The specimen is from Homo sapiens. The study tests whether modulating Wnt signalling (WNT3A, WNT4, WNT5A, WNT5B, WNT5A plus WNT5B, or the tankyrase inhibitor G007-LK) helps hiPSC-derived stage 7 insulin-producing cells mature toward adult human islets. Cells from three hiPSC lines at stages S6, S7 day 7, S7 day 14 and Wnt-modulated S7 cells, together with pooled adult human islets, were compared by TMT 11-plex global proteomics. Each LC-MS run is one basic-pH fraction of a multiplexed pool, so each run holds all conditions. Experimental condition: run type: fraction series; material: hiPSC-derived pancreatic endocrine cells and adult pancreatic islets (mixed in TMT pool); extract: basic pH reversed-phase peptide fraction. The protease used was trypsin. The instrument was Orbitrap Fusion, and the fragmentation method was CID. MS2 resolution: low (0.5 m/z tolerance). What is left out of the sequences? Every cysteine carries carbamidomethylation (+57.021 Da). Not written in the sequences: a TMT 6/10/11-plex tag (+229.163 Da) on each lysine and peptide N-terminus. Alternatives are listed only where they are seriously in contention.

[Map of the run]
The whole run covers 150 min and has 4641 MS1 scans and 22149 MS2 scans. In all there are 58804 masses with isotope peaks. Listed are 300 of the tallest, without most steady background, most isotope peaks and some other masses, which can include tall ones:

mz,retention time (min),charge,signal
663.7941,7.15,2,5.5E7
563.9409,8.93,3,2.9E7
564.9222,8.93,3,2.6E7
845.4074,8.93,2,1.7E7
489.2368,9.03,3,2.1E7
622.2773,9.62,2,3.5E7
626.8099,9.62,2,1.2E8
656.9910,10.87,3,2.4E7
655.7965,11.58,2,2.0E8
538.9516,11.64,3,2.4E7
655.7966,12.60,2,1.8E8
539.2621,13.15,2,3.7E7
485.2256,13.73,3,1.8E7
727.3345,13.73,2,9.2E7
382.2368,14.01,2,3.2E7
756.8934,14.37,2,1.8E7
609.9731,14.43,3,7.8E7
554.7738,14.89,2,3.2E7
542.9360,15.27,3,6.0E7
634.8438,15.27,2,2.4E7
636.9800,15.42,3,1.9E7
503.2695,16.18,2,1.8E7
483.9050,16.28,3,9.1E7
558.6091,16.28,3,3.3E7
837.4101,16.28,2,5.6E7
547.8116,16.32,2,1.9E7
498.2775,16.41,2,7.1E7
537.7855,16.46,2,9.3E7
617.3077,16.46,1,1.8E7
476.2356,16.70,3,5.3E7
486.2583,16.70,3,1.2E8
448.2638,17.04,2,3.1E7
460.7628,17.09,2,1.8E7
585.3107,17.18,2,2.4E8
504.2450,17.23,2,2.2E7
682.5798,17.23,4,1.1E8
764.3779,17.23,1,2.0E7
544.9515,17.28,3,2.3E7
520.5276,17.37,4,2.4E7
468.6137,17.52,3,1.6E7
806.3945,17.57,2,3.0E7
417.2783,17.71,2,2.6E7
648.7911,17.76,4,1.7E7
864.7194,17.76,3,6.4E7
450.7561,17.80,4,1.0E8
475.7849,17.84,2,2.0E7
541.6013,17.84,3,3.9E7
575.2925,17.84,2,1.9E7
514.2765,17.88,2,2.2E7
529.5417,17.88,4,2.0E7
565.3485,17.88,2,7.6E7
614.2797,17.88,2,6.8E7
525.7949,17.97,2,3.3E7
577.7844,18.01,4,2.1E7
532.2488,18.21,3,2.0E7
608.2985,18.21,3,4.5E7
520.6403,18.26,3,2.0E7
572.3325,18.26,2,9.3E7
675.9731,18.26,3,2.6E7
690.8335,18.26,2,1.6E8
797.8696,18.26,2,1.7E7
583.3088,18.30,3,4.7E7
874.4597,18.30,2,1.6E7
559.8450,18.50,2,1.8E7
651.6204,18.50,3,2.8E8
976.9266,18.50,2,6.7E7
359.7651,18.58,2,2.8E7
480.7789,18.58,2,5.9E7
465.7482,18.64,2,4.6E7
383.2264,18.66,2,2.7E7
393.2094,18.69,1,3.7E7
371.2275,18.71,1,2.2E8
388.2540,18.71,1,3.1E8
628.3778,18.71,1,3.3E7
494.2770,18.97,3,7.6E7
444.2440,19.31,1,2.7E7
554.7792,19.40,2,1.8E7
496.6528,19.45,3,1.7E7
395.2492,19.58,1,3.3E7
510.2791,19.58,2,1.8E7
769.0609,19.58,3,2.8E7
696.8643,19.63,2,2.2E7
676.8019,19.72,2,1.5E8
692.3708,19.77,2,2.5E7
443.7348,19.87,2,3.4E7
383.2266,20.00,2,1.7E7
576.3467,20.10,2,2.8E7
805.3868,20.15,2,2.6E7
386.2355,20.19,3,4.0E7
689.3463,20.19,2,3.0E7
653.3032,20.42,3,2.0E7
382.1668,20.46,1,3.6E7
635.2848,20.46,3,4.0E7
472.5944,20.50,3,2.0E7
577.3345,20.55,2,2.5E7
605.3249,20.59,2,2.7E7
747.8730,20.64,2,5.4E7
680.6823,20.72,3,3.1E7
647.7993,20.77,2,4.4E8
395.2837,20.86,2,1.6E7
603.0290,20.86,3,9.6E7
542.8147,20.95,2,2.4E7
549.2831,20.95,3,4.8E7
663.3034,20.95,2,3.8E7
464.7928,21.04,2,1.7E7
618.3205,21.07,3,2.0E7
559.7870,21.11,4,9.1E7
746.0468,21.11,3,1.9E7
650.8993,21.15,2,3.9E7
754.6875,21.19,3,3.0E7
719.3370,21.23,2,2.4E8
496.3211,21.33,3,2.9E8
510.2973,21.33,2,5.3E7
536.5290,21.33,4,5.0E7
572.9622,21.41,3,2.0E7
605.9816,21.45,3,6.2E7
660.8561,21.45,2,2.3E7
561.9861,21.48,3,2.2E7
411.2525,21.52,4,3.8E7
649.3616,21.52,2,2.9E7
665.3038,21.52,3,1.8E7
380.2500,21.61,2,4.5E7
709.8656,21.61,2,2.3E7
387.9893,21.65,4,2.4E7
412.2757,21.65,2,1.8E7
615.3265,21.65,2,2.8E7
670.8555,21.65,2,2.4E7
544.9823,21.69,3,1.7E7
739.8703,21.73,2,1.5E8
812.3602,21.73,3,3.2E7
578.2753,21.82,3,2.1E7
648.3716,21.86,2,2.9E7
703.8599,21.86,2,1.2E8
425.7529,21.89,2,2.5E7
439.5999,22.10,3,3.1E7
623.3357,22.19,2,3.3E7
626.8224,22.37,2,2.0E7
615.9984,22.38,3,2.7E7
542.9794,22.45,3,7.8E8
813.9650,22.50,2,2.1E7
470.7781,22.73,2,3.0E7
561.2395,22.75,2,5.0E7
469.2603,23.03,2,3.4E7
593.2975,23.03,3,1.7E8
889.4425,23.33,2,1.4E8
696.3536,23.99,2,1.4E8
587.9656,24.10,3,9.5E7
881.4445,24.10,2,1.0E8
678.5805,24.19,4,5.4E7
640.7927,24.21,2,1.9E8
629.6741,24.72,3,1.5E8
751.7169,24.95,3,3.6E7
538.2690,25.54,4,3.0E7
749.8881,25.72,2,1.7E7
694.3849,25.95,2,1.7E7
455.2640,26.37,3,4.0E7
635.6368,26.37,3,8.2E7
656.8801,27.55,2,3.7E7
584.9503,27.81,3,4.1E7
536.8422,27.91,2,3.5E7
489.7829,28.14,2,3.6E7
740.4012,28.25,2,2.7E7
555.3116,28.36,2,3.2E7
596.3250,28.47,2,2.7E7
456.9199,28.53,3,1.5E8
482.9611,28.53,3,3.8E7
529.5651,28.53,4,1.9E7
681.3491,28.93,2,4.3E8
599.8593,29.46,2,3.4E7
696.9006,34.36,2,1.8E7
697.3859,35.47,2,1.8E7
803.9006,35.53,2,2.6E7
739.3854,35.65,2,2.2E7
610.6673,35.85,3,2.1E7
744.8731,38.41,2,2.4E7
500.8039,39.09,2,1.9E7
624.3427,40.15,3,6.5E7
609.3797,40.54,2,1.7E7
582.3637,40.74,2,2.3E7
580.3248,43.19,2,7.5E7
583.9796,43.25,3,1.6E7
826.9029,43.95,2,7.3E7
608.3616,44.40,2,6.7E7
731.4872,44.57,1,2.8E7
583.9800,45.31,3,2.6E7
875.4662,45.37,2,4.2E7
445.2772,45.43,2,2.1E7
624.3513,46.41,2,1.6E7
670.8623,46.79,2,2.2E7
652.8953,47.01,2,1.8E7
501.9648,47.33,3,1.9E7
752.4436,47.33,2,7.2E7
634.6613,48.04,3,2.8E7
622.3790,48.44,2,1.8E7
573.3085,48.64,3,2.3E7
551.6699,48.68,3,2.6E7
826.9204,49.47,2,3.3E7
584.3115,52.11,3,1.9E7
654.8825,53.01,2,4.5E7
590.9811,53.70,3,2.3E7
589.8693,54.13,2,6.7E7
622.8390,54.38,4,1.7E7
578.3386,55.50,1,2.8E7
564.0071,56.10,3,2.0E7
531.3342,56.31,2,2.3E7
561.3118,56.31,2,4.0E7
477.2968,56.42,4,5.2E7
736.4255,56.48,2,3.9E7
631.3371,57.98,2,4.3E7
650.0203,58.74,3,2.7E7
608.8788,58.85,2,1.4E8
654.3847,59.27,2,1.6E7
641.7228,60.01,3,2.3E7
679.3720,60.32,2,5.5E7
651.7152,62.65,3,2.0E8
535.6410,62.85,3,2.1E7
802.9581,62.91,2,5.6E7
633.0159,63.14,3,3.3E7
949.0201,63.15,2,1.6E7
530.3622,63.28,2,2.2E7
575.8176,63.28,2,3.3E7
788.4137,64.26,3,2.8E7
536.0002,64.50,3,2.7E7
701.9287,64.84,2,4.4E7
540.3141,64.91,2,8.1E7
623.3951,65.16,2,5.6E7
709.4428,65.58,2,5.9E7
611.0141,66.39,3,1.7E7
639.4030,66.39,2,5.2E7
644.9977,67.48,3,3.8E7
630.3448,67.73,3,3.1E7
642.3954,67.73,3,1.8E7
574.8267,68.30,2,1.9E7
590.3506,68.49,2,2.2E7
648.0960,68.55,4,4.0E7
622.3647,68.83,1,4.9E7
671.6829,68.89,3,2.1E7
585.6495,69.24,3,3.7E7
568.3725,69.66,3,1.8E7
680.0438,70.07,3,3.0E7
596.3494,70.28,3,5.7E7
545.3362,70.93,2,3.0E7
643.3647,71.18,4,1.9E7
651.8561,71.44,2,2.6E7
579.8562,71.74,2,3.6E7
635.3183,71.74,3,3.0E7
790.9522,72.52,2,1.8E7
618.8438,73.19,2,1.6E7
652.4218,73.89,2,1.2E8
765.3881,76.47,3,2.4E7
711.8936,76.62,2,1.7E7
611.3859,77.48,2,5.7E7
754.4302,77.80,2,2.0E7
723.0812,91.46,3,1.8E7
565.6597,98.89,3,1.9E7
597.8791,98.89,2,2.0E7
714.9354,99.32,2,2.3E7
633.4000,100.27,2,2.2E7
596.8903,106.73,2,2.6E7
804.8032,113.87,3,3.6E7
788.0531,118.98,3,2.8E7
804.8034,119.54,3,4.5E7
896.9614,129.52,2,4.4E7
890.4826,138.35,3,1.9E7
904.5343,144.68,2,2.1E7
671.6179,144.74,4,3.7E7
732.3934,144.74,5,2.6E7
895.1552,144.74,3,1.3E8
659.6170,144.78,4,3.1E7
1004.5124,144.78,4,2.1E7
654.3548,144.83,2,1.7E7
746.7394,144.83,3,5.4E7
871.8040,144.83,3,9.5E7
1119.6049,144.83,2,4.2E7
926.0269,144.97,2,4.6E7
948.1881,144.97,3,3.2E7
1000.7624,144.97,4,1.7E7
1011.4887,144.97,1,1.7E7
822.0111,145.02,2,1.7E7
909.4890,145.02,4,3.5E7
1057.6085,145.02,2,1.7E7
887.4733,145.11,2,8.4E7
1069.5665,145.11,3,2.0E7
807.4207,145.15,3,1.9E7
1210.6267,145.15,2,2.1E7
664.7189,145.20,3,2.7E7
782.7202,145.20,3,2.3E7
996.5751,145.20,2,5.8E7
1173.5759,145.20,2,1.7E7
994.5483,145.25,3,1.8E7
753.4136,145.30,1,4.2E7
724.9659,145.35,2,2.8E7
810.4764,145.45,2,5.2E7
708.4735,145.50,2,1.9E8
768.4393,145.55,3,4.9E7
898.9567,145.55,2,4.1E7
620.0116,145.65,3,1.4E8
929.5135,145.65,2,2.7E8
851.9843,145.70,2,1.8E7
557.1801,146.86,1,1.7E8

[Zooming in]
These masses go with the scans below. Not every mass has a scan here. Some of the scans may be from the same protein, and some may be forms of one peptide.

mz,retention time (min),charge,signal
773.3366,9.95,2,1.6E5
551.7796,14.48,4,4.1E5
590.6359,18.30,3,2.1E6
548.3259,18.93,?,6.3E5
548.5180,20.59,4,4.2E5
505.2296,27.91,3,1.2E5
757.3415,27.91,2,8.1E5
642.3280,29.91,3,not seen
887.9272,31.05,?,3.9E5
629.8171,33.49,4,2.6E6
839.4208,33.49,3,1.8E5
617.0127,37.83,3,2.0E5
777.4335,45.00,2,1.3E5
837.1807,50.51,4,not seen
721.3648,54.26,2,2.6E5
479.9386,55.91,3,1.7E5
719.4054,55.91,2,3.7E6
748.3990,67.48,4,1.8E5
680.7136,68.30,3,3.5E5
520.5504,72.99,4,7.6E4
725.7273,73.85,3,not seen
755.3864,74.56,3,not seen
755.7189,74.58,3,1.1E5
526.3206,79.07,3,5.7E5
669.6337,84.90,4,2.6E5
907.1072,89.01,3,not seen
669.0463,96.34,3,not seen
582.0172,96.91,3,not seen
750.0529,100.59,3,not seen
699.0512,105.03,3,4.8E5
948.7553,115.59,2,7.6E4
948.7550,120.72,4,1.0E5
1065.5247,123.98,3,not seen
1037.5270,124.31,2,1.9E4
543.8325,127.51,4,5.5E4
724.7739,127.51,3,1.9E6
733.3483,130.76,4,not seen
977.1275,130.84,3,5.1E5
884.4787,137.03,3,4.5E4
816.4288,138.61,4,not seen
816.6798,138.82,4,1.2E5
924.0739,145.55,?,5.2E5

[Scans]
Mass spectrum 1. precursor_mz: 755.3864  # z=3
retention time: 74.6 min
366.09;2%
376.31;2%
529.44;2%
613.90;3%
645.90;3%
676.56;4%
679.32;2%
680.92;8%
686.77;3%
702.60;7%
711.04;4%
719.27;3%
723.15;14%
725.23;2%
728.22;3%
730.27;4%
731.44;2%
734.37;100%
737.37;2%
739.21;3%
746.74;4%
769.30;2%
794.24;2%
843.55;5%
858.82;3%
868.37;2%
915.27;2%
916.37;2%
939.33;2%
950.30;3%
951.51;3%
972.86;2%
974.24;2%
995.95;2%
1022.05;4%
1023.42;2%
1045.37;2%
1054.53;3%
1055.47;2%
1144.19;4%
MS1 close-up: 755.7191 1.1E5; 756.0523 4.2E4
Proposed sequence: AVELM[Oxidation]DRTEMPCQALVR
Confidence: 98%
Protein: Cytoskeleton-associated protein 5 (CKAP5, Q14008)
Assignments: 843.55 = y7 | 680.92 = y11++ | 868.37 = y14++ | 529.44 = b3 | 645.90 = b9++

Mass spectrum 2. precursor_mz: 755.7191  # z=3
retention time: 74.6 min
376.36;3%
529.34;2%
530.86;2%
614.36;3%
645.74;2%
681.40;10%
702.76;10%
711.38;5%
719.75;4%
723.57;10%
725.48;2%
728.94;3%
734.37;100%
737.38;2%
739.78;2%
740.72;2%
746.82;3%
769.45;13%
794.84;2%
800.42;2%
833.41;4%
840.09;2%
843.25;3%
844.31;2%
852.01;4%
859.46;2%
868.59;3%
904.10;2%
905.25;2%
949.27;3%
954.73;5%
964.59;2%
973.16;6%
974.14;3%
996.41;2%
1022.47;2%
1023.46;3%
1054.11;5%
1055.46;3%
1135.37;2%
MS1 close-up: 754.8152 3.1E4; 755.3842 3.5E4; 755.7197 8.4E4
Proposed sequence: AVELM[Oxidation]DRTEMPCQALVR via the M+1 peak
Confidence: 95%
Protein: Cytoskeleton-associated protein 5 (CKAP5, Q14008)
Assignments: 843.25 = y7 | 868.59 = y14++ | 530.86 = b7++ | 711.38 = b10++ | 840.09 = b12++ | 702.76 = b10-NH3++ or b10-H2O++

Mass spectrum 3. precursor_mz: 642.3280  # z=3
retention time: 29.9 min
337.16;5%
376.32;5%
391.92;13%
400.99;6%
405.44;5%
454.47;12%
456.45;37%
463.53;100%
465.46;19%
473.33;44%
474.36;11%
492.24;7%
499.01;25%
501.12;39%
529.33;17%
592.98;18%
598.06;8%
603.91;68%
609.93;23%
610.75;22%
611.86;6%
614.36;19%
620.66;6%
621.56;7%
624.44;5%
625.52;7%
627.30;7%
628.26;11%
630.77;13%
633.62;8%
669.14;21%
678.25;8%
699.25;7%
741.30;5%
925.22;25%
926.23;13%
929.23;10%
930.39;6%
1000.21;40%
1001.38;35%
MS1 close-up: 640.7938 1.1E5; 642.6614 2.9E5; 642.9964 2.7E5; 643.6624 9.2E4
Proposed sequence: ETPAATEAPSST[Phospho]PK
Confidence: 50%
Close rivals: ETPAATEAPSS[Phospho]TPK (45%)
Protein: Brain acid soluble protein 1 (BASP1, P80723)
Assignments, assuming the first: 376.32 = y1 | 473.33 = y2 | 741.30 = y4 | 925.22 = y6 | 463.53 = y6++ | 499.01 = y7++ | 628.26 = b4 | 699.25 = b5 | 929.23 = b7 | 465.46 = b7++ | 1000.21 = b8 | 501.12 = b8++ | 592.98 = b10++ | 627.30 = b11-H2O++ | 474.36 = y2 iso1 | 926.23 = y6 iso1 | 930.39 = b7 iso1

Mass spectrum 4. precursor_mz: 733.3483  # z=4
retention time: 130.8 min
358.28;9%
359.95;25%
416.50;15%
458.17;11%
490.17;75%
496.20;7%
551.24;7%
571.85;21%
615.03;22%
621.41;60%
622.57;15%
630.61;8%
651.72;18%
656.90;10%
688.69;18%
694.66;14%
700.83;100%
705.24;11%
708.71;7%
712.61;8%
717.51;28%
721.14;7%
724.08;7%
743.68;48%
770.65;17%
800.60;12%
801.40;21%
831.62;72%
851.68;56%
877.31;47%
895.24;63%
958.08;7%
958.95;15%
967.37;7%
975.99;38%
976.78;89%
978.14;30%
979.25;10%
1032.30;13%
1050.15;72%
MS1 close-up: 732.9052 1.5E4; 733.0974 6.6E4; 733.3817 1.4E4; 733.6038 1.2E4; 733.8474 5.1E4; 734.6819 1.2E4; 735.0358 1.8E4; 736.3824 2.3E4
Proposed sequence: unknown

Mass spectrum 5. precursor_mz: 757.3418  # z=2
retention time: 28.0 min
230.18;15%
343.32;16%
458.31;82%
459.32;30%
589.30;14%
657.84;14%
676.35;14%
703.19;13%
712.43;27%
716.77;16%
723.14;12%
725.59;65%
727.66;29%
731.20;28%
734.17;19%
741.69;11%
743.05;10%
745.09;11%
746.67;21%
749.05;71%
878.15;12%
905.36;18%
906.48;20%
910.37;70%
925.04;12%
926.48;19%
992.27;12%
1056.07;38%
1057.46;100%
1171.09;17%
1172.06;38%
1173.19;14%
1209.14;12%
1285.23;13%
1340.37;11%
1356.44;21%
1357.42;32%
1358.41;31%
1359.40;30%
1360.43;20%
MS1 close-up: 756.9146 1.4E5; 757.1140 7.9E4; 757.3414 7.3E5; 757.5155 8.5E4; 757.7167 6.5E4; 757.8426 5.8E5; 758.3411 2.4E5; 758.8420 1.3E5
Proposed sequence: IDMSSNNGCMR
Confidence: 90%
Protein: Bifunctional glutamate/proline--tRNA ligase (EPRS1, P07814)
Assignments: 925.04 = y8 | 1056.07 = y9 | 1171.09 = y10 | 343.32 = b1 | 458.31 = b2 | 589.30 = b3 | 676.35 = b4 | 734.17 = y6-NH3 | 749.05 = precursor-NH3++ | 459.32 = b2 iso1

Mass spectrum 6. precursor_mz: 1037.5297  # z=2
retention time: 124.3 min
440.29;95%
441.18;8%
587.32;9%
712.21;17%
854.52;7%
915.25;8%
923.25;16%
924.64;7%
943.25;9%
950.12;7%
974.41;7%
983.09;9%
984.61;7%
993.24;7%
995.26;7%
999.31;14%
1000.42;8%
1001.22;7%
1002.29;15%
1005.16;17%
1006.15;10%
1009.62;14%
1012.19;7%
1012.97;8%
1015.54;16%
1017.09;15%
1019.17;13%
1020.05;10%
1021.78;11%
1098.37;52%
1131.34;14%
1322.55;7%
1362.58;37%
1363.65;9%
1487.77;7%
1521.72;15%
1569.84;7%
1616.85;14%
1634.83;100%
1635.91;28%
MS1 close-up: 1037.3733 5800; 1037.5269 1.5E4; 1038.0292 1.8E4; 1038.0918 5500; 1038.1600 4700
Proposed sequence: not identified

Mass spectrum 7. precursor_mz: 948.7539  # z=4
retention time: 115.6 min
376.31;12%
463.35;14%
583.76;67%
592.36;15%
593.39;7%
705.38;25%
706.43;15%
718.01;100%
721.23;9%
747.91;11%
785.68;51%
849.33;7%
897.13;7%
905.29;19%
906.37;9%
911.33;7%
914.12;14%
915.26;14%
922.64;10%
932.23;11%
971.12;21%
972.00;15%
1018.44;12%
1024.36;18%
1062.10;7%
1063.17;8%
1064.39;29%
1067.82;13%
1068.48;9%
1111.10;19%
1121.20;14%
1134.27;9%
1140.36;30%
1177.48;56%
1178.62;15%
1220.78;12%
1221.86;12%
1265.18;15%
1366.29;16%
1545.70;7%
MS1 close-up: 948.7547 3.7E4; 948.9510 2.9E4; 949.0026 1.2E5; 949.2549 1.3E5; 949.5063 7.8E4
Proposed sequence: TGQEYKPGN[Deamidated]PPAEIGQNISSNSSASILESK
Confidence: 50%
Close rivals: TGQ[Deamidated]EYKPGNPPAEIGQNISSNSSASILESK (25%)
Protein: Bifunctional glutamate/proline--tRNA ligase (EPRS1, P07814), if the peptide is right
Assignments, assuming the first: 376.31 = y1 | 463.35 = y2 | 592.36 = y3 | 705.38 = y4 | 583.76 = b6++ | 718.01 = b9++ | 1064.39 = b16++ | 1121.20 = b17++ | 1177.48 = b18++ | 593.39 = y3 iso1

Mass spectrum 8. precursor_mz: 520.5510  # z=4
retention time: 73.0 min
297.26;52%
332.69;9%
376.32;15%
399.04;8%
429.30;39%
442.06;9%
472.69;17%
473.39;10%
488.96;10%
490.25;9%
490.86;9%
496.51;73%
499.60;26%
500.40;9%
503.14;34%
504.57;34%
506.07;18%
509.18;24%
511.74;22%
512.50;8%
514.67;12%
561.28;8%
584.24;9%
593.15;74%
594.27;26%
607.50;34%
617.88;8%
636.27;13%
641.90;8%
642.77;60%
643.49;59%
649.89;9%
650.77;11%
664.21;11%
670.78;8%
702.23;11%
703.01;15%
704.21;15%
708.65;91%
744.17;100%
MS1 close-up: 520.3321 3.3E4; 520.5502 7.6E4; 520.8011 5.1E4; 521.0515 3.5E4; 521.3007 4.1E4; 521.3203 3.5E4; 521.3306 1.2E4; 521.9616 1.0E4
Proposed sequence: LKLDVGEAMAPPSHR
Confidence: 99%
Protein: Proline-, glutamic acid- and leucine-rich protein 1 (PELP1, Q8IZL8)
Assignments: 399.04 = y3 | 593.15 = y5 | 297.26 = y5++ | 664.21 = y6 | 607.50 = b7++ | 642.77 = b8++ | 708.65 = b9++ | 744.17 = b10++ | 332.69 = y6++ or y9+++ | 594.27 = y5 iso1

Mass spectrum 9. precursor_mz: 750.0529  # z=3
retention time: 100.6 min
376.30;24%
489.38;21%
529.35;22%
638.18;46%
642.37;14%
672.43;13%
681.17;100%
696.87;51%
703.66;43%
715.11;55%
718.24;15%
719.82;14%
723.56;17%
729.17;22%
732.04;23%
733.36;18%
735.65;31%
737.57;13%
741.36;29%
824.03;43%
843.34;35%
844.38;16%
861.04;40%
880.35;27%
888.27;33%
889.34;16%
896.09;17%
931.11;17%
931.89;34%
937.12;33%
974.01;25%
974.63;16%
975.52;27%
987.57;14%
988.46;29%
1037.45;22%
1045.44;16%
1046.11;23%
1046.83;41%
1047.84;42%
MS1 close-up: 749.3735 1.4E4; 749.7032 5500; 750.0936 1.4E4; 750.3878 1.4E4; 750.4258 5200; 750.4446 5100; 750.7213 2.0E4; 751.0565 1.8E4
Compared with scan 1, the neutral mass is about 16.00 Da lighter. Recurring here: scan 1's b3, y7 and y11++. Shifted by that mass, divided by the ion's charge: that scan's b9++ to 638.18.
Proposed sequence: AVELMDRTEMPCQALVR
Confidence: 99%
Protein: Cytoskeleton-associated protein 5 (CKAP5, Q14008)
Assignments: 843.34 = y7 | 681.17 = y11++ | 974.63 = y16++ | 529.35 = b3 | 642.37 = b4 | 888.27 = b6 | 638.18 = b9++ | 703.66 = b10++ | 896.09 = b13++ | 931.89 = b14++ | 988.46 = b15++ | 1037.45 = b16++ | 729.17 = y6-NH3 or y12-H2O++ | 844.38 = y7 iso1 | 889.34 = b6 iso1

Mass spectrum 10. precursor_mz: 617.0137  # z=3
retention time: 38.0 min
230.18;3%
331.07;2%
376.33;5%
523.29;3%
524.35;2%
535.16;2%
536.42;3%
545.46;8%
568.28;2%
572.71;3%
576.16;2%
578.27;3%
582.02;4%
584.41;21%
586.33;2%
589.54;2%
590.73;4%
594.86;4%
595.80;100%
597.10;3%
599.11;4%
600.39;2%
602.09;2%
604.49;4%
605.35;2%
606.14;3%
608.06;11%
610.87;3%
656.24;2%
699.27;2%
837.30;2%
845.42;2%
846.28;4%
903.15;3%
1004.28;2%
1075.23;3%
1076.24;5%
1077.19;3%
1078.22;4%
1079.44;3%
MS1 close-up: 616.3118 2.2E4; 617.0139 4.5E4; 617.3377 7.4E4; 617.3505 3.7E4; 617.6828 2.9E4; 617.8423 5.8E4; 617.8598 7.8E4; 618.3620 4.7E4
Proposed sequence: EAVQLM[Oxidation]AEAEKR
Confidence: 70%
Close rivals: HRETRQAYAMK (5%)
Protein: Beta-soluble NSF attachment protein (NAPB, Q9H115), if the peptide is right
Assignments, assuming the first: 597.10 = y8++ | 594.86 = b9++

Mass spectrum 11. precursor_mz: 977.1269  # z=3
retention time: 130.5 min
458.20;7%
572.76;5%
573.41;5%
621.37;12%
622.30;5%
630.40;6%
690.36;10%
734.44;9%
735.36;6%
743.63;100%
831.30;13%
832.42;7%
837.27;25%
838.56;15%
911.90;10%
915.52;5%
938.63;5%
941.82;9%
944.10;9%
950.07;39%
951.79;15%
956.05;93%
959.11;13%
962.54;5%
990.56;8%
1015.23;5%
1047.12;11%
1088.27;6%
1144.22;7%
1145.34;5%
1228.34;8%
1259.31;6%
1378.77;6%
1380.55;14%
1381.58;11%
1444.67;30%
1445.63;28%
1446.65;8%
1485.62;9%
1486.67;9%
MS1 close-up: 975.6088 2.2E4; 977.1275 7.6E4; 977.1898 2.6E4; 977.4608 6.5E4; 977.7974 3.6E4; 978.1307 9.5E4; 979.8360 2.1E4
Proposed sequence: VEYPIM[Oxidation]YSTDPEN[Deamidated]GHIFNCIQR
Confidence: 80%
Protein: Glutathione S-transferase 3, mitochondrial (MGST3, O14880), if the peptide is right
Assignments: 690.36 = y5 | 837.27 = y6 | 950.07 = y7 | 1144.22 = y9 | 572.76 = y9++ | 1259.31 = y10 | 630.40 = y10++ | 1485.62 = y12 | 743.63 = y12++ | 458.20 = b2 | 621.37 = b3 | 831.30 = b5 | 1228.34 = b8 | 1444.67 = b10 | 990.56 = b15++ | 1047.12 = b16++ | 734.44 = y12-H2O++ | 622.30 = b3 iso1 | 832.42 = b5 iso1 | 1145.34 = y9 iso1 | 1445.63 = b10 iso1 | 1486.67 = y12 iso1

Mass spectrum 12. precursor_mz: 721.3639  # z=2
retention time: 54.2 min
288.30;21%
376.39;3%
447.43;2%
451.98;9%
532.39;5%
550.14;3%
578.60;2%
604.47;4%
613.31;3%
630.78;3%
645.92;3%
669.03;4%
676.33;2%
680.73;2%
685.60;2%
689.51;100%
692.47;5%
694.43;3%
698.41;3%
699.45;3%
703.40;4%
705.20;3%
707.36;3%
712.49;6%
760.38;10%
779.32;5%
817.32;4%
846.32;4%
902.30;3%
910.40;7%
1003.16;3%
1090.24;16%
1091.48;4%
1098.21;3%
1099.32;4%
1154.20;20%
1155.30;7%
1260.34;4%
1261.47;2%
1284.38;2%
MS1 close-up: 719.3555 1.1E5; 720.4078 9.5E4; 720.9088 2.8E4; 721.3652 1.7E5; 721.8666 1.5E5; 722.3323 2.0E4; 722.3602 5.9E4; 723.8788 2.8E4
Proposed sequence: AFM[Oxidation]VTDEDIR
Confidence: 90%
Protein: Methyl-CpG-binding domain protein 3 (MBD3, O95983)
Assignments: 288.30 = y2 | 532.39 = y4 | 694.43 = b4 | 910.40 = b6 | 1154.20 = b8 | 676.33 = b4-H2O | 712.49 = precursor-H2O++ | 1155.30 = b8 iso1

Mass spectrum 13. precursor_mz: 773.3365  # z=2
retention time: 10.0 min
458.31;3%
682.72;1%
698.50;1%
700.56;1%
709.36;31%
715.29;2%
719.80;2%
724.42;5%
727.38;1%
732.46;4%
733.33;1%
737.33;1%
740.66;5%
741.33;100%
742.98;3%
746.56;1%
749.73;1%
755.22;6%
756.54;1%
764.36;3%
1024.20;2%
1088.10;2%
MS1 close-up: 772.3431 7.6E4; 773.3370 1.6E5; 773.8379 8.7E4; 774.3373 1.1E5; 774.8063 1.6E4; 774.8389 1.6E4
Proposed sequence: IDM[Oxidation]SSNNGCM[Oxidation]R
Confidence: 60%
Protein: Bifunctional glutamate/proline--tRNA ligase (EPRS1, P07814), if the peptide is right
Assignments: 458.31 = b2 | 764.36 = precursor-H2O++

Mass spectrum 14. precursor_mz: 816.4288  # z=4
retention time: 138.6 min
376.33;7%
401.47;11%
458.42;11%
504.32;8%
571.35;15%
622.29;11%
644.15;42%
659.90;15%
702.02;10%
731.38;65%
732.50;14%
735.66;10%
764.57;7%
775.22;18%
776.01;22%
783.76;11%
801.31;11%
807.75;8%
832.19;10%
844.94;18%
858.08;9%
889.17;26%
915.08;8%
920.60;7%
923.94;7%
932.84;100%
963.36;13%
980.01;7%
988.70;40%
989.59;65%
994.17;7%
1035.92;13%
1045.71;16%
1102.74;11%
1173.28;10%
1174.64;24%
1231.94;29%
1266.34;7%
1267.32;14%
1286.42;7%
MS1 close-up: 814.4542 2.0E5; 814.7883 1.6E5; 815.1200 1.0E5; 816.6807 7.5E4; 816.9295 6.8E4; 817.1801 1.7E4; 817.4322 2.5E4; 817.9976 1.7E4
Proposed sequence: NNLCPSGSNIISNLFKEDCHQK
Confidence: 99%
Protein: CD81 antigen (CD81, P60033)
Assignments: 376.33 = y1 | 504.32 = y2 | 401.47 = y4++ | 702.02 = y7++ | 832.19 = y9++ | 889.17 = y10++ | 932.84 = y11++ | 622.29 = y11+++ | 988.70 = y12++ | 659.90 = y12+++ | 1102.74 = y14++ | 764.57 = y15+++ | 783.76 = y16+++ | 844.94 = y18+++ | 571.35 = b3 | 731.38 = b4 | 1286.42 = b10 | 644.15 = b10++ | 1231.94 = b18++ | 920.60 = b20+++ | 963.36 = b21+++ | 980.01 = y12-H2O++ | 458.42 = b2 or b6++ | 801.31 = y4 or b13++ | 1045.71 = y13++ or y6 | 732.50 = b4 iso1

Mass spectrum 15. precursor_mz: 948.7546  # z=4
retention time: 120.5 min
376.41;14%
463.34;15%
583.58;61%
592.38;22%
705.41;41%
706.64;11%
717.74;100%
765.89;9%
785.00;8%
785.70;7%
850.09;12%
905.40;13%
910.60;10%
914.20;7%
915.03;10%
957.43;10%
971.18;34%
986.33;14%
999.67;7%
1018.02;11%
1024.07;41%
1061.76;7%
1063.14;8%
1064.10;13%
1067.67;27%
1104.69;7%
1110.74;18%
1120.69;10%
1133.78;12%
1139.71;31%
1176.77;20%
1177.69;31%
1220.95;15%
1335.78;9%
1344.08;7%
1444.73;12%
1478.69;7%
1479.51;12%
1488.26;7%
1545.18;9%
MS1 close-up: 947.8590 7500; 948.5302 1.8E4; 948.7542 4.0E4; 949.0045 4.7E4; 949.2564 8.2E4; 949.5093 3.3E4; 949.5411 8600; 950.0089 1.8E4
Proposed sequence: TGQEYKPGNPPAEIGQN[Deamidated]ISSNSSASILESK
Confidence: 50%
Close rivals: TGQEYKPGNPPAEIGQNISSN[Deamidated]SSASILESK (30%); TGQEYKPGNPPAEIGQ[Deamidated]NISSNSSASILESK (5%); TGQEYKPGN[Deamidated]PPAEIGQNISSNSSASILESK (5%)
Protein: Bifunctional glutamate/proline--tRNA ligase (EPRS1, P07814)
Assignments, assuming the first: 376.41 = y1 | 463.34 = y2 | 592.38 = y3 | 705.41 = y4 | 905.40 = y6 | 583.58 = b6++ | 717.74 = b9++ | 765.89 = b10++ | 850.09 = b12++ | 971.18 = b14++ | 999.67 = b15++ | 1177.69 = b18++ | 1220.95 = b19++ | 1444.73 = b24++ | 1133.78 = y9-NH3 | 1478.69 = b25-H2O++

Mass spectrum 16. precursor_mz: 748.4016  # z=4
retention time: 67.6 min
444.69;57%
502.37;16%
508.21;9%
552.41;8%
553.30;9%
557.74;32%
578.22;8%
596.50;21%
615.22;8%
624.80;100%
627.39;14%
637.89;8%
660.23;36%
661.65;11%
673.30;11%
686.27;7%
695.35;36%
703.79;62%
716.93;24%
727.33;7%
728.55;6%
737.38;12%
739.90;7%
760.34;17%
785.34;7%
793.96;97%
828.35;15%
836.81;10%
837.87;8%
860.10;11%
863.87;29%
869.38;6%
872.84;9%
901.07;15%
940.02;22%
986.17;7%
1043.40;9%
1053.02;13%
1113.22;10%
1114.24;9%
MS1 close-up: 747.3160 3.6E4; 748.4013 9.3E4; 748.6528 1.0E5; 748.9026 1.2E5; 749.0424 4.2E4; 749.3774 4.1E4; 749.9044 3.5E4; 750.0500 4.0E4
Proposed sequence: ALQENDNVCAQLSAGSTDPGKK
Confidence: 90%
Protein: CCR4-NOT transcription complex subunit 10 (CNOT10, Q9H9A5)
Assignments: 444.69 = y4++ | 552.41 = y6++ | 624.80 = y8++ | 703.79 = y10++ | 760.34 = y11++ | 785.34 = b5 | 836.81 = b13++ | 872.84 = b14++ | 901.07 = b15++ | 986.17 = b17-H2O++

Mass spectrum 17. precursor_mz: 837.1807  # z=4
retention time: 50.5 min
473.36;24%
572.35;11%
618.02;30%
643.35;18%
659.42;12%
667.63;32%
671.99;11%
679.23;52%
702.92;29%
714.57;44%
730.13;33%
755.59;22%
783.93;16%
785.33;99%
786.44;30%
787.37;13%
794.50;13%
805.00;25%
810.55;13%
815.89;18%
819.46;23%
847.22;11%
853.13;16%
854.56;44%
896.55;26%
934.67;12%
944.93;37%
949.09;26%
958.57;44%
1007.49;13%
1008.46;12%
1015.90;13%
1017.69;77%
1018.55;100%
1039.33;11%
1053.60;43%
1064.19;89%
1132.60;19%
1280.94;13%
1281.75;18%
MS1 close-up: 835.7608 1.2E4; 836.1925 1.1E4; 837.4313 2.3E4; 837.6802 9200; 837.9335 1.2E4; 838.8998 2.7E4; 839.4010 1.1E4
Proposed sequence: unassigned

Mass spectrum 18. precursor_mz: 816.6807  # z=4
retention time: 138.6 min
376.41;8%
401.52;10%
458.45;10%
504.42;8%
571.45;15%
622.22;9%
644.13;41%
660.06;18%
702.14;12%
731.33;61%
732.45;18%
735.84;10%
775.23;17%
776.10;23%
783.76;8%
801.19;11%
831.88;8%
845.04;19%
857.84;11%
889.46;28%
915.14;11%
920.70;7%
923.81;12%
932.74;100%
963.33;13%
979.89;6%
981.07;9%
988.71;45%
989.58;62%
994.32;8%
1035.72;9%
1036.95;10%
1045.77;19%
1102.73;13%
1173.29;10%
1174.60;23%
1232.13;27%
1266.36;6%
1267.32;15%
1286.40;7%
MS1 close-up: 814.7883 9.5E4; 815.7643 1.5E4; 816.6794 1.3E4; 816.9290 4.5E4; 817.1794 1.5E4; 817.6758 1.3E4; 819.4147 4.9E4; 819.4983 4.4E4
Proposed sequence: NNLCPSGSNIISNLFKEDCHQK via the M+1 peak
Confidence: 75%
Close rivals: NNLCPSGSNIISN[Deamidated]LFKEDCHQK (20%)
Protein: CD81 antigen (CD81, P60033)
Assignments, assuming the first: 376.41 = y1 | 504.42 = y2 | 775.23 = y8++ | 831.88 = y9++ | 932.74 = y11++ | 622.22 = y11+++ | 988.71 = y12++ | 1045.77 = y13++ | 1102.73 = y14++ | 1266.36 = y18++ | 845.04 = y18+++ | 571.45 = b3 | 731.33 = b4 | 915.14 = b6 | 1173.29 = b9 | 1286.40 = b10 | 857.84 = b14++ | 1232.13 = b18++ | 920.70 = b20+++ | 963.33 = b21+++ | 979.89 = y12-H2O++ | 801.19 = y4 or b13++ | 1174.60 = y16++ or b17++ | 732.45 = b4 iso1

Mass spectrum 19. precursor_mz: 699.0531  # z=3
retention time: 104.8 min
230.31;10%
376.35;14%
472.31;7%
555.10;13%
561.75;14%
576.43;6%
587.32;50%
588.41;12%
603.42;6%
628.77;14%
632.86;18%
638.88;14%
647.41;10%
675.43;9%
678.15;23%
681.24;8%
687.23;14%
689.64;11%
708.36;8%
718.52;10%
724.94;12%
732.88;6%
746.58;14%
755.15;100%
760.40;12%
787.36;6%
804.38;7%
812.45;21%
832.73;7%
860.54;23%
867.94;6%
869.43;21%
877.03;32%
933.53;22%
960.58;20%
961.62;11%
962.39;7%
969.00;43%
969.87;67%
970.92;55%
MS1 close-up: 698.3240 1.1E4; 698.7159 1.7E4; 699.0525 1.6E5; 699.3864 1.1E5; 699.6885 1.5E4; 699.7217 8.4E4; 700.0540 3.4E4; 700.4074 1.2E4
Proposed sequence: unassigned

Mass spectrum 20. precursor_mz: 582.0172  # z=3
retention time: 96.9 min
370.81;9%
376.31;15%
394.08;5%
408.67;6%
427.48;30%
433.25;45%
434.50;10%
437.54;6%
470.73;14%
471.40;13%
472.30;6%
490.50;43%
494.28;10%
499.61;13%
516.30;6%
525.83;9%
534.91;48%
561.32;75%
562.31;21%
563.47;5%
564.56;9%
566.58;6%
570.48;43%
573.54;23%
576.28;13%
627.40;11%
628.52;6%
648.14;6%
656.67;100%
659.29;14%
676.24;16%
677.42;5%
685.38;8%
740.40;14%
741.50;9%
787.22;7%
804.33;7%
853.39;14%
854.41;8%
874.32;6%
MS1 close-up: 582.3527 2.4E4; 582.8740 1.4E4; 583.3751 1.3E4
Proposed sequence: ANLVLLSGANEGK
Confidence: 99%
Protein: Nardilysin (NRDC, O43847)
Assignments: 376.31 = y1 | 433.25 = y2 | 562.31 = y3 | 676.24 = y4 | 804.33 = y6 | 627.40 = b4 | 740.40 = b5 | 370.81 = b5++ | 853.39 = b6 | 427.48 = b6++ | 470.73 = b7++ | 499.61 = b8++ | 534.91 = b9++ | 656.67 = b11++ | 659.29 = y4-NH3 | 490.50 = b8-H2O++ | 525.83 = b9-H2O++ | 576.28 = precursor-H2O+++ | 563.47 = y3 iso1 | 628.52 = b4 iso1 | 677.42 = y4 iso1 | 854.41 = b6 iso1

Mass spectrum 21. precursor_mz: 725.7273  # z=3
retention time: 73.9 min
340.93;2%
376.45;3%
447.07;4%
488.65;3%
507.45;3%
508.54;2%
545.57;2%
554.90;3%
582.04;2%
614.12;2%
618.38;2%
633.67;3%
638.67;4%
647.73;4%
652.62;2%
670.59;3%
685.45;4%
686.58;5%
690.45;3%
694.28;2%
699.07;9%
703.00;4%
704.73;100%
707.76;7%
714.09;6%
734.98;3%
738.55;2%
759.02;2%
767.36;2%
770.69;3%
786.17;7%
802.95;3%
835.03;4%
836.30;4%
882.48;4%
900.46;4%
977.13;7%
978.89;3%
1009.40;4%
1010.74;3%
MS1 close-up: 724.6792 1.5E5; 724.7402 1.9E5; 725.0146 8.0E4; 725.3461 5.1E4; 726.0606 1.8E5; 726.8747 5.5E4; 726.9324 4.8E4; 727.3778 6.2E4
Proposed sequence: EM[Oxidation]SKEFIEAEMK
Confidence: 90%
Protein: NAD(P) transhydrogenase, mitochondrial (NNT, Q13423)
Assignments: 376.45 = y1 | 507.45 = y2 | 670.59 = b7++ | 734.98 = b8++ | 770.69 = b9++ | 835.03 = b10++

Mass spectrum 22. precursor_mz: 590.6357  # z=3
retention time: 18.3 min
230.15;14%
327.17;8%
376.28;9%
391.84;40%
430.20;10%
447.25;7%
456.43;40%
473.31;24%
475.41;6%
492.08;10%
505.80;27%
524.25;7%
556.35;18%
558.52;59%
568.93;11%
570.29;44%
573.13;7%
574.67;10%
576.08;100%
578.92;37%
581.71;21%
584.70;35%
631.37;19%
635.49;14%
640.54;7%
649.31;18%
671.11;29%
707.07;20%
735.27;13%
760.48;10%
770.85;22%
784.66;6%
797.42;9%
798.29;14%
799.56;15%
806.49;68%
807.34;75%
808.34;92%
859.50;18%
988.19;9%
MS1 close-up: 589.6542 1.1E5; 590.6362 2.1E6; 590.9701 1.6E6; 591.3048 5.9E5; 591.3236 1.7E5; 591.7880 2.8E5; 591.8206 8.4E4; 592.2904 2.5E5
Proposed sequence: AEGAATEEEGTPK with a sodium ion in place of a proton (+21.982 Da) (unlocalised)
Confidence: 90%
Protein: Brain acid soluble protein 1 (BASP1, P80723)
Assignments: 376.28 = y1 | 473.31 = y2 | 631.37 = y4 | 391.84 = y5++ | 456.43 = y6++ | 671.11 = y11++ | 735.27 = y12++ | 558.52 = b4 | 859.50 = b7 | 570.29 = b9++ | 649.31 = b11++ | 556.35 = y3-H2O | 447.25 = y6-H2O++ | 640.54 = b11-H2O++ | 430.20 = b2 or b7++ | 584.70 = precursor-H2O+++

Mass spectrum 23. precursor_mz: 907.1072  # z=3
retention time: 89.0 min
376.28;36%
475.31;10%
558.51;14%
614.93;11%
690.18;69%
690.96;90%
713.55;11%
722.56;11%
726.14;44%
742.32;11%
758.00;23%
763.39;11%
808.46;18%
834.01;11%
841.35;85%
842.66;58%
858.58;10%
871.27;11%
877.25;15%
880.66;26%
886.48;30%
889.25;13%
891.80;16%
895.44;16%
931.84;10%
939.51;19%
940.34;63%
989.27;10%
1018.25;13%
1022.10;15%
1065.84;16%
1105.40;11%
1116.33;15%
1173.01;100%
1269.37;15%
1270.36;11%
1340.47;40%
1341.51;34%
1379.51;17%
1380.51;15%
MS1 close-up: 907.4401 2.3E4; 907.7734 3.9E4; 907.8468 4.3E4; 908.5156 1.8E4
Proposed sequence: QPTWVPDSEAPNCMNCQVK
Confidence: 99%
Protein: Zinc finger FYVE domain-containing protein 16 (ZFYVE16, Q7Z3T8)
Assignments: 376.28 = y1 | 475.31 = y2 | 763.39 = y4 | 877.25 = y5 | 1379.51 = y9 | 690.18 = y9++ | 726.14 = y10++ | 834.01 = y12++ | 891.80 = y13++ | 940.34 = y14++ | 989.27 = y15++ | 742.32 = b4 | 841.35 = b5 | 1269.37 = b9 | 1340.47 = b10 | 1173.01 = b18++ | 1270.36 = b9 iso1 | 1341.51 = b10 iso1 | 1380.51 = y9 iso1

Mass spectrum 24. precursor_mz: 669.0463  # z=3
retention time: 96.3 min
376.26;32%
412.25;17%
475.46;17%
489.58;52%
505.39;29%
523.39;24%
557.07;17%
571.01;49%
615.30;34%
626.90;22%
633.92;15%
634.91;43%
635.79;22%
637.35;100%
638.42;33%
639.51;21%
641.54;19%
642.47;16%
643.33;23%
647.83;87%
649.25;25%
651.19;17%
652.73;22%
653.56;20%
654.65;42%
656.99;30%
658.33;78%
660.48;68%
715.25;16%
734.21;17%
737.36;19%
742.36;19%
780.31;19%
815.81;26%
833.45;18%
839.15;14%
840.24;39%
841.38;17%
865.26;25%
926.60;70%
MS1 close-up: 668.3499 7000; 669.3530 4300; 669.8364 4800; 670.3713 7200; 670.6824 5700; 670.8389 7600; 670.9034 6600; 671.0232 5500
Proposed sequence: AALLNQHYQVN[Deamidated]FK
Confidence: 90%
Protein: Bifunctional glutamate/proline--tRNA ligase (EPRS1, P07814)
Assignments: 376.26 = y1 | 523.39 = y2 | 737.36 = y4 | 647.83 = y8++ | 489.58 = b7++ | 571.01 = b8++ | 634.91 = b9++ | 742.36 = b11++ | 815.81 = b12++ | 505.39 = y2-H2O

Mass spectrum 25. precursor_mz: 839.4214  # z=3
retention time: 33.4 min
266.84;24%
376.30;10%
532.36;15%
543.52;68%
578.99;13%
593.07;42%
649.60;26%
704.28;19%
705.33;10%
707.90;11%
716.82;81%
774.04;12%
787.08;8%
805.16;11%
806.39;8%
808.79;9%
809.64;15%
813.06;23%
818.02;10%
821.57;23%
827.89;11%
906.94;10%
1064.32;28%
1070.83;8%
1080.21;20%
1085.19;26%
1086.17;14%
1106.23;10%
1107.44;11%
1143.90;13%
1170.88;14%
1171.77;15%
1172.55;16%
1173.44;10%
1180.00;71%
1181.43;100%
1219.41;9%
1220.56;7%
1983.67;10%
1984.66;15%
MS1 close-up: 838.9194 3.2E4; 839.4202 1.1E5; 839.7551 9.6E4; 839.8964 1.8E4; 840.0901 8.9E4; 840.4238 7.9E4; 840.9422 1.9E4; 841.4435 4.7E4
Proposed sequence: CGQEEHDVLLSNEEDRK
Confidence: 99%
Protein: Testin (TES, Q9UGI8)
Assignments: 376.30 = y1 | 532.36 = y2 | 266.84 = y2++ | 1106.23 = y7 | 1219.41 = y8 | 716.82 = y10++ | 774.04 = y11++ | 906.94 = y13++ | 1064.32 = y16++ | 704.28 = b4 | 1085.19 = b7 | 543.52 = b7++ | 593.07 = b8++ | 649.60 = b9++ | 1984.66 = b15 | 1070.83 = b16++ | 707.90 = y10-NH3++ or y10-H2O++ | 705.33 = b4 iso1 | 1086.17 = b7 iso1 | 1220.56 = y8 iso1

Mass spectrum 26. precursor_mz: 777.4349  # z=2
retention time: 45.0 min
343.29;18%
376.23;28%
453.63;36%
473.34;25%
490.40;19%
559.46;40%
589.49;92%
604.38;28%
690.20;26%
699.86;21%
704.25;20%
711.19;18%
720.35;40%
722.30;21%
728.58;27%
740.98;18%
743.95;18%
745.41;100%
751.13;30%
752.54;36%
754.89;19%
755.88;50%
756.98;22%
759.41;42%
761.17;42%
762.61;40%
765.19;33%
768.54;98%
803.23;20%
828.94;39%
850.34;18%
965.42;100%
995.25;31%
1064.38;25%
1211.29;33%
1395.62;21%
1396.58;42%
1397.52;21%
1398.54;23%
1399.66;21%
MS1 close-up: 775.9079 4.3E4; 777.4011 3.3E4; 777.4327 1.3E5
Proposed sequence: LSEYQDVNK
Confidence: 99%
Protein: Rho GTPase-activating protein 44 (ARHGAP44, Q17R89)
Assignments: 376.23 = y1 | 490.40 = y2 | 589.49 = y3 | 995.25 = y6 | 1211.29 = y8 | 343.29 = b1 | 559.46 = b3 | 722.30 = b4 | 850.34 = b5 | 965.42 = b6 | 1064.38 = b7 | 473.34 = y2-NH3 | 704.25 = y4 or b4-H2O | 768.54 = precursor-H2O++

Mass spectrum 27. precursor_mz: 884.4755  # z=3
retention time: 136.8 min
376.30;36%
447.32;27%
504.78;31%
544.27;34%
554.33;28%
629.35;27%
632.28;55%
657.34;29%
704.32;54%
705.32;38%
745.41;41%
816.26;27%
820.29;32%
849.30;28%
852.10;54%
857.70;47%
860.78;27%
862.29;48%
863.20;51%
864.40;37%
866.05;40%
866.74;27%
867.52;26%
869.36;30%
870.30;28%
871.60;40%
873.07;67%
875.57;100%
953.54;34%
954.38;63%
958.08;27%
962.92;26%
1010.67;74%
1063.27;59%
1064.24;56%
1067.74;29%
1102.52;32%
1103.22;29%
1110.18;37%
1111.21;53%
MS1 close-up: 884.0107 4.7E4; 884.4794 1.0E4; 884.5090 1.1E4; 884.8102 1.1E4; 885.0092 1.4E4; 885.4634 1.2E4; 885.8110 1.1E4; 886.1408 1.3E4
Proposed sequence: LGEHNIDVLEGNE[Dehydrated]QFINAAK
Confidence: 25%
Close rivals: LGEHNIDVLE[Dehydrated]GNEQFINAAK (10%)
Protein: Trypsin (P00761, Sus scrofa), a common contaminant, if the peptide is right
Assignments, assuming the first: 376.30 = y1 | 632.28 = y4 | 745.41 = y5 | 504.78 = b7++ | 554.33 = b8++ | 704.32 = b11++ | 816.26 = b13++ | 954.38 = b15++ | 1010.67 = b16++ | 1067.74 = b17++ | 1103.22 = b18++ | 447.32 = y2 or b6++

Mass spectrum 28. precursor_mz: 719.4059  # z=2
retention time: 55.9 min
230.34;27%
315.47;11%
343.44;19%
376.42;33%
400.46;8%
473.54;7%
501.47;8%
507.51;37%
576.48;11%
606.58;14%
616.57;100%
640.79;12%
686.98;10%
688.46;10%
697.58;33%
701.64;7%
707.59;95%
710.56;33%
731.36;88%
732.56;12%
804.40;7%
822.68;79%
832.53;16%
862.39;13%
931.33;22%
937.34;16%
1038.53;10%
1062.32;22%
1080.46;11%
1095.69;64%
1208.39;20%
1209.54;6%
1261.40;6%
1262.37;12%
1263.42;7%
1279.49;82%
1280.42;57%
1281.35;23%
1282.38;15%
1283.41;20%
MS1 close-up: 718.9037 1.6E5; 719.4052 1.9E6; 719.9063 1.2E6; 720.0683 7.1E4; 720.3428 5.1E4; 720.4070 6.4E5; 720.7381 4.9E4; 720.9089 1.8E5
Proposed sequence: LGTDDTVMK
Confidence: 99%
Protein: Secretagogin (SCGN, O76038)
Assignments: 376.42 = y1 | 507.51 = y2 | 606.58 = y3 | 707.59 = y4 | 822.68 = y5 | 937.34 = y6 | 1038.53 = y7 | 1095.69 = y8 | 343.44 = b1 | 400.46 = b2 | 501.47 = b3 | 616.57 = b4 | 731.36 = b5 | 832.53 = b6 | 315.47 = a1 | 473.54 = a3 | 710.56 = precursor-H2O++ | 732.56 = b5 iso1

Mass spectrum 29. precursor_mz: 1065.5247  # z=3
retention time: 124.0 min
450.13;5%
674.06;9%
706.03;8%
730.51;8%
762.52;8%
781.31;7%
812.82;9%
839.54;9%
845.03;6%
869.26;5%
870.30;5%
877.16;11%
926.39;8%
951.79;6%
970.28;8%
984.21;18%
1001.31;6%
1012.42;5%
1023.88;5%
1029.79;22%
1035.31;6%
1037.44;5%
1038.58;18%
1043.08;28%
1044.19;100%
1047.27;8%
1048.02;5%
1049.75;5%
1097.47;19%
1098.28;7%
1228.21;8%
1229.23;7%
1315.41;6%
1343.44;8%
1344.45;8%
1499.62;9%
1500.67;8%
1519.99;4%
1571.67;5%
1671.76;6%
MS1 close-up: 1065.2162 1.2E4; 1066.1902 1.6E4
Proposed sequence: NM[Oxidation]KDEGFNITAGVDEETGFVYGGNR
Confidence: 90%
Protein: Glycogen debranching enzyme (AGL, P35573)
Assignments: 869.26 = y8 | 970.28 = y9 | 1343.44 = y12 | 1499.62 = y14 | 1671.76 = y16 | 706.03 = b8++ | 762.52 = b9++ | 812.82 = b10++ | 877.16 = b12++ | 926.39 = b13++ | 984.21 = b14++ | 1315.41 = b20++ | 1043.08 = y20-H2O++ | 839.54 = b11-H2O++ | 1500.67 = y14 iso1

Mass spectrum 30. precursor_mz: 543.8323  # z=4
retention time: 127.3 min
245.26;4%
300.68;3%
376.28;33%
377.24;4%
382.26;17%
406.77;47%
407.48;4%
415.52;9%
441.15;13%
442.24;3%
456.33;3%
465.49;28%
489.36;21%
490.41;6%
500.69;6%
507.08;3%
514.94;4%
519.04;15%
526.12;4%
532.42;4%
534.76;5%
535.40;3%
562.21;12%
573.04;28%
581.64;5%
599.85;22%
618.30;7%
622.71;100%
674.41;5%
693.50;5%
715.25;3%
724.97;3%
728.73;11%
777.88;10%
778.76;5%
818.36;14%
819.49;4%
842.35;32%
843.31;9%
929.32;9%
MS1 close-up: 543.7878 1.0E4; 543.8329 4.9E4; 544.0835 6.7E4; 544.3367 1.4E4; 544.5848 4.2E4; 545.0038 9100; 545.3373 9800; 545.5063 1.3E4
Proposed sequence: VESEIKVPDVELK
Confidence: 99%
Protein: Neuroblast differentiation-associated protein AHNAK (AHNAK, Q09666)
Assignments: 376.28 = y1 | 489.36 = y2 | 245.26 = y2++ | 618.30 = y3 | 929.32 = y6 | 465.49 = y6++ | 514.94 = y7++ | 693.50 = y8++ | 674.41 = b4 | 573.04 = b6++ | 622.71 = b7++ | 728.73 = b9++ | 777.88 = b10++ | 842.35 = b11++ | 377.24 = y1 iso1 | 490.41 = y2 iso1

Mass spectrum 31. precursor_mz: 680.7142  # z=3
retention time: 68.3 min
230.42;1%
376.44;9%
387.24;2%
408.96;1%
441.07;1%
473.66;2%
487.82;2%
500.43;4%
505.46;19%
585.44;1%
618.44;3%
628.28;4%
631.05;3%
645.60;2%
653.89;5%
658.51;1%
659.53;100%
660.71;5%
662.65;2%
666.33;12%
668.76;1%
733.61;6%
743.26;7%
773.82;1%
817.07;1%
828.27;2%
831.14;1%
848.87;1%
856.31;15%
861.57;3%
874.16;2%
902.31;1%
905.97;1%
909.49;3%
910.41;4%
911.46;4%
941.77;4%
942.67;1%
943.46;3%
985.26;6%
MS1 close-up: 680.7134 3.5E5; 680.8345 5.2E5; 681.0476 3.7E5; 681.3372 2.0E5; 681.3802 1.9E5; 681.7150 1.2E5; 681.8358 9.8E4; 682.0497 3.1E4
Proposed sequence: NLQMWEEM[Oxidation]KK
Confidence: 90%
Protein: Bifunctional glutamate/proline--tRNA ligase (EPRS1, P07814)
Assignments: 376.44 = y1 | 733.61 = y2 | 505.46 = y4++ | 653.89 = y6-H2O++

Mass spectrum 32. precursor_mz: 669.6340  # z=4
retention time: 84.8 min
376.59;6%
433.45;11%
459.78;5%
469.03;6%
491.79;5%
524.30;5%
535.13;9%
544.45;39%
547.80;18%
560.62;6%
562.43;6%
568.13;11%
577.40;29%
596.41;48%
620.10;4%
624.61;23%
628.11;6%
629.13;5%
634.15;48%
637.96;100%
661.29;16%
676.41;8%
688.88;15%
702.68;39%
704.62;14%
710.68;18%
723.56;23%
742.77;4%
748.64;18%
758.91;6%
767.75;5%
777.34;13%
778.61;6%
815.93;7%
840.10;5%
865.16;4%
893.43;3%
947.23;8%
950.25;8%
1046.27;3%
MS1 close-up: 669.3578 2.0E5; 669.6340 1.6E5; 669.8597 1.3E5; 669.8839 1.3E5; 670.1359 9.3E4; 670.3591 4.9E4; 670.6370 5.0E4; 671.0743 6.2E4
Proposed sequence: KLYGAQFHPEVGLTENGK
Confidence: 99%
Protein: GMP synthase [glutamine-hydrolyzing] (GMPS, P49915)
Assignments: 433.45 = y2 | 676.41 = y4 | 777.34 = y5 | 560.62 = b6++ | 702.68 = b8++ | 544.45 = b10+++ | 865.16 = b11++ | 577.40 = b11+++ | 596.41 = b12+++ | 950.25 = b13++ | 710.68 = b15+++ | 748.64 = b16+++ | 634.15 = b7++ or b13+++

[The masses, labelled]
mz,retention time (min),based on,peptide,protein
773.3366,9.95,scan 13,IDM[Oxidation]SSNNGCM[Oxidation]R (uncertain),"EPRS1, if the peptide is right"
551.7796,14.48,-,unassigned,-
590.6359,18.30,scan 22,AEGAATEEEGTPK with a sodium ion in place of a proton (+21.982 Da) (unlocalised),BASP1
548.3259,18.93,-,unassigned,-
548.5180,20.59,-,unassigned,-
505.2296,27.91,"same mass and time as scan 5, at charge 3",IDMSSNNGCMR,EPRS1
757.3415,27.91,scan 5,IDMSSNNGCMR,EPRS1
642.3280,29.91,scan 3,ETPAATEAPSST[Phospho]PK (site uncertain),BASP1
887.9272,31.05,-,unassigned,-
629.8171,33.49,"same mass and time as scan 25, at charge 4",CGQEEHDVLLSNEEDRK,TES
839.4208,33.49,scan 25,CGQEEHDVLLSNEEDRK,TES
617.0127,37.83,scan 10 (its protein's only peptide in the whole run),EAVQLM[Oxidation]AEAEKR (uncertain),"NAPB, if the peptide is right (rests on one peptide)"
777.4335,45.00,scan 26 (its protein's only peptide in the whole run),LSEYQDVNK,ARHGAP44 (rests on one peptide)
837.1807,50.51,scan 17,unassigned,-
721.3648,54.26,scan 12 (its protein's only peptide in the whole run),AFM[Oxidation]VTDEDIR,MBD3 (rests on one peptide)
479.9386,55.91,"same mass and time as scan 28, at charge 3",LGTDDTVMK,SCGN
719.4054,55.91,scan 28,LGTDDTVMK,SCGN
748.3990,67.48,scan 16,ALQENDNVCAQLSAGSTDPGKK,CNOT10
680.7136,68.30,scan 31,NLQMWEEM[Oxidation]KK,EPRS1
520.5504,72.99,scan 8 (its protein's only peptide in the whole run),LKLDVGEAMAPPSHR,PELP1 (rests on one peptide)
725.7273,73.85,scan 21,EM[Oxidation]SKEFIEAEMK,NNT
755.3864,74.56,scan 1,AVELM[Oxidation]DRTEMPCQALVR,CKAP5
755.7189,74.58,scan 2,AVELM[Oxidation]DRTEMPCQALVR via the M+1 peak,CKAP5
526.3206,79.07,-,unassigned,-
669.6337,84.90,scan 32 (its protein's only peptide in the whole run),KLYGAQFHPEVGLTENGK,GMPS (rests on one peptide)
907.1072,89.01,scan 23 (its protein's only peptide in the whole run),QPTWVPDSEAPNCMNCQVK,ZFYVE16 (rests on one peptide)
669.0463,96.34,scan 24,AALLNQHYQVN[Deamidated]FK,EPRS1
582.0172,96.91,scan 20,ANLVLLSGANEGK,NRDC
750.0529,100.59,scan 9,AVELMDRTEMPCQALVR,CKAP5
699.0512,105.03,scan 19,unassigned,-
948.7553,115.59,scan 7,TGQEYKPGN[Deamidated]PPAEIGQNISSNSSASILESK (uncertain),"EPRS1, if the peptide is right"
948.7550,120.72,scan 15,TGQEYKPGNPPAEIGQN[Deamidated]ISSNSSASILESK (site uncertain),EPRS1
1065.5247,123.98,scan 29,NM[Oxidation]KDEGFNITAGVDEETGFVYGGNR,AGL
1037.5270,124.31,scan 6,unassigned,-
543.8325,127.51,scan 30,VESEIKVPDVELK,AHNAK
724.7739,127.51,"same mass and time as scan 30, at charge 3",VESEIKVPDVELK,AHNAK
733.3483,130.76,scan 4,unassigned,-
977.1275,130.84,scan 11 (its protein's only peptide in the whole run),VEYPIM[Oxidation]YSTDPEN[Deamidated]GHIFNCIQR (uncertain),"MGST3, if the peptide is right (rests on one peptide)"
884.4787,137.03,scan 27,LGEHNIDVLEGNE[Dehydrated]QFINAAK (only a guess),"Trypsin (P00761) of Sus scrofa, a contaminant, if the peptide is right"
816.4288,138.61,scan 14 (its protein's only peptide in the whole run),NNLCPSGSNIISNLFKEDCHQK,CD81 (rests on one peptide)
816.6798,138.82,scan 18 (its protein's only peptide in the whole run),NNLCPSGSNIISNLFKEDCHQK via the M+1 peak (uncertain),CD81 (rests on one peptide)
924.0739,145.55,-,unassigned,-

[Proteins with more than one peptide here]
- Scans 3 and 22: 2 peptides of Brain acid soluble protein 1 (BASP1, P80723). These scans cover residues 26-38 and 185-198 of its 227 residues.
- Scans 5, 15, 24 and 31: 4 peptides of Bifunctional glutamate/proline--tRNA ligase (EPRS1, P07814). These scans cover residues 217-229, 319-328, 342-352 and 795-824 of its 1512 residues. Scans 7 and 13 may belong here too.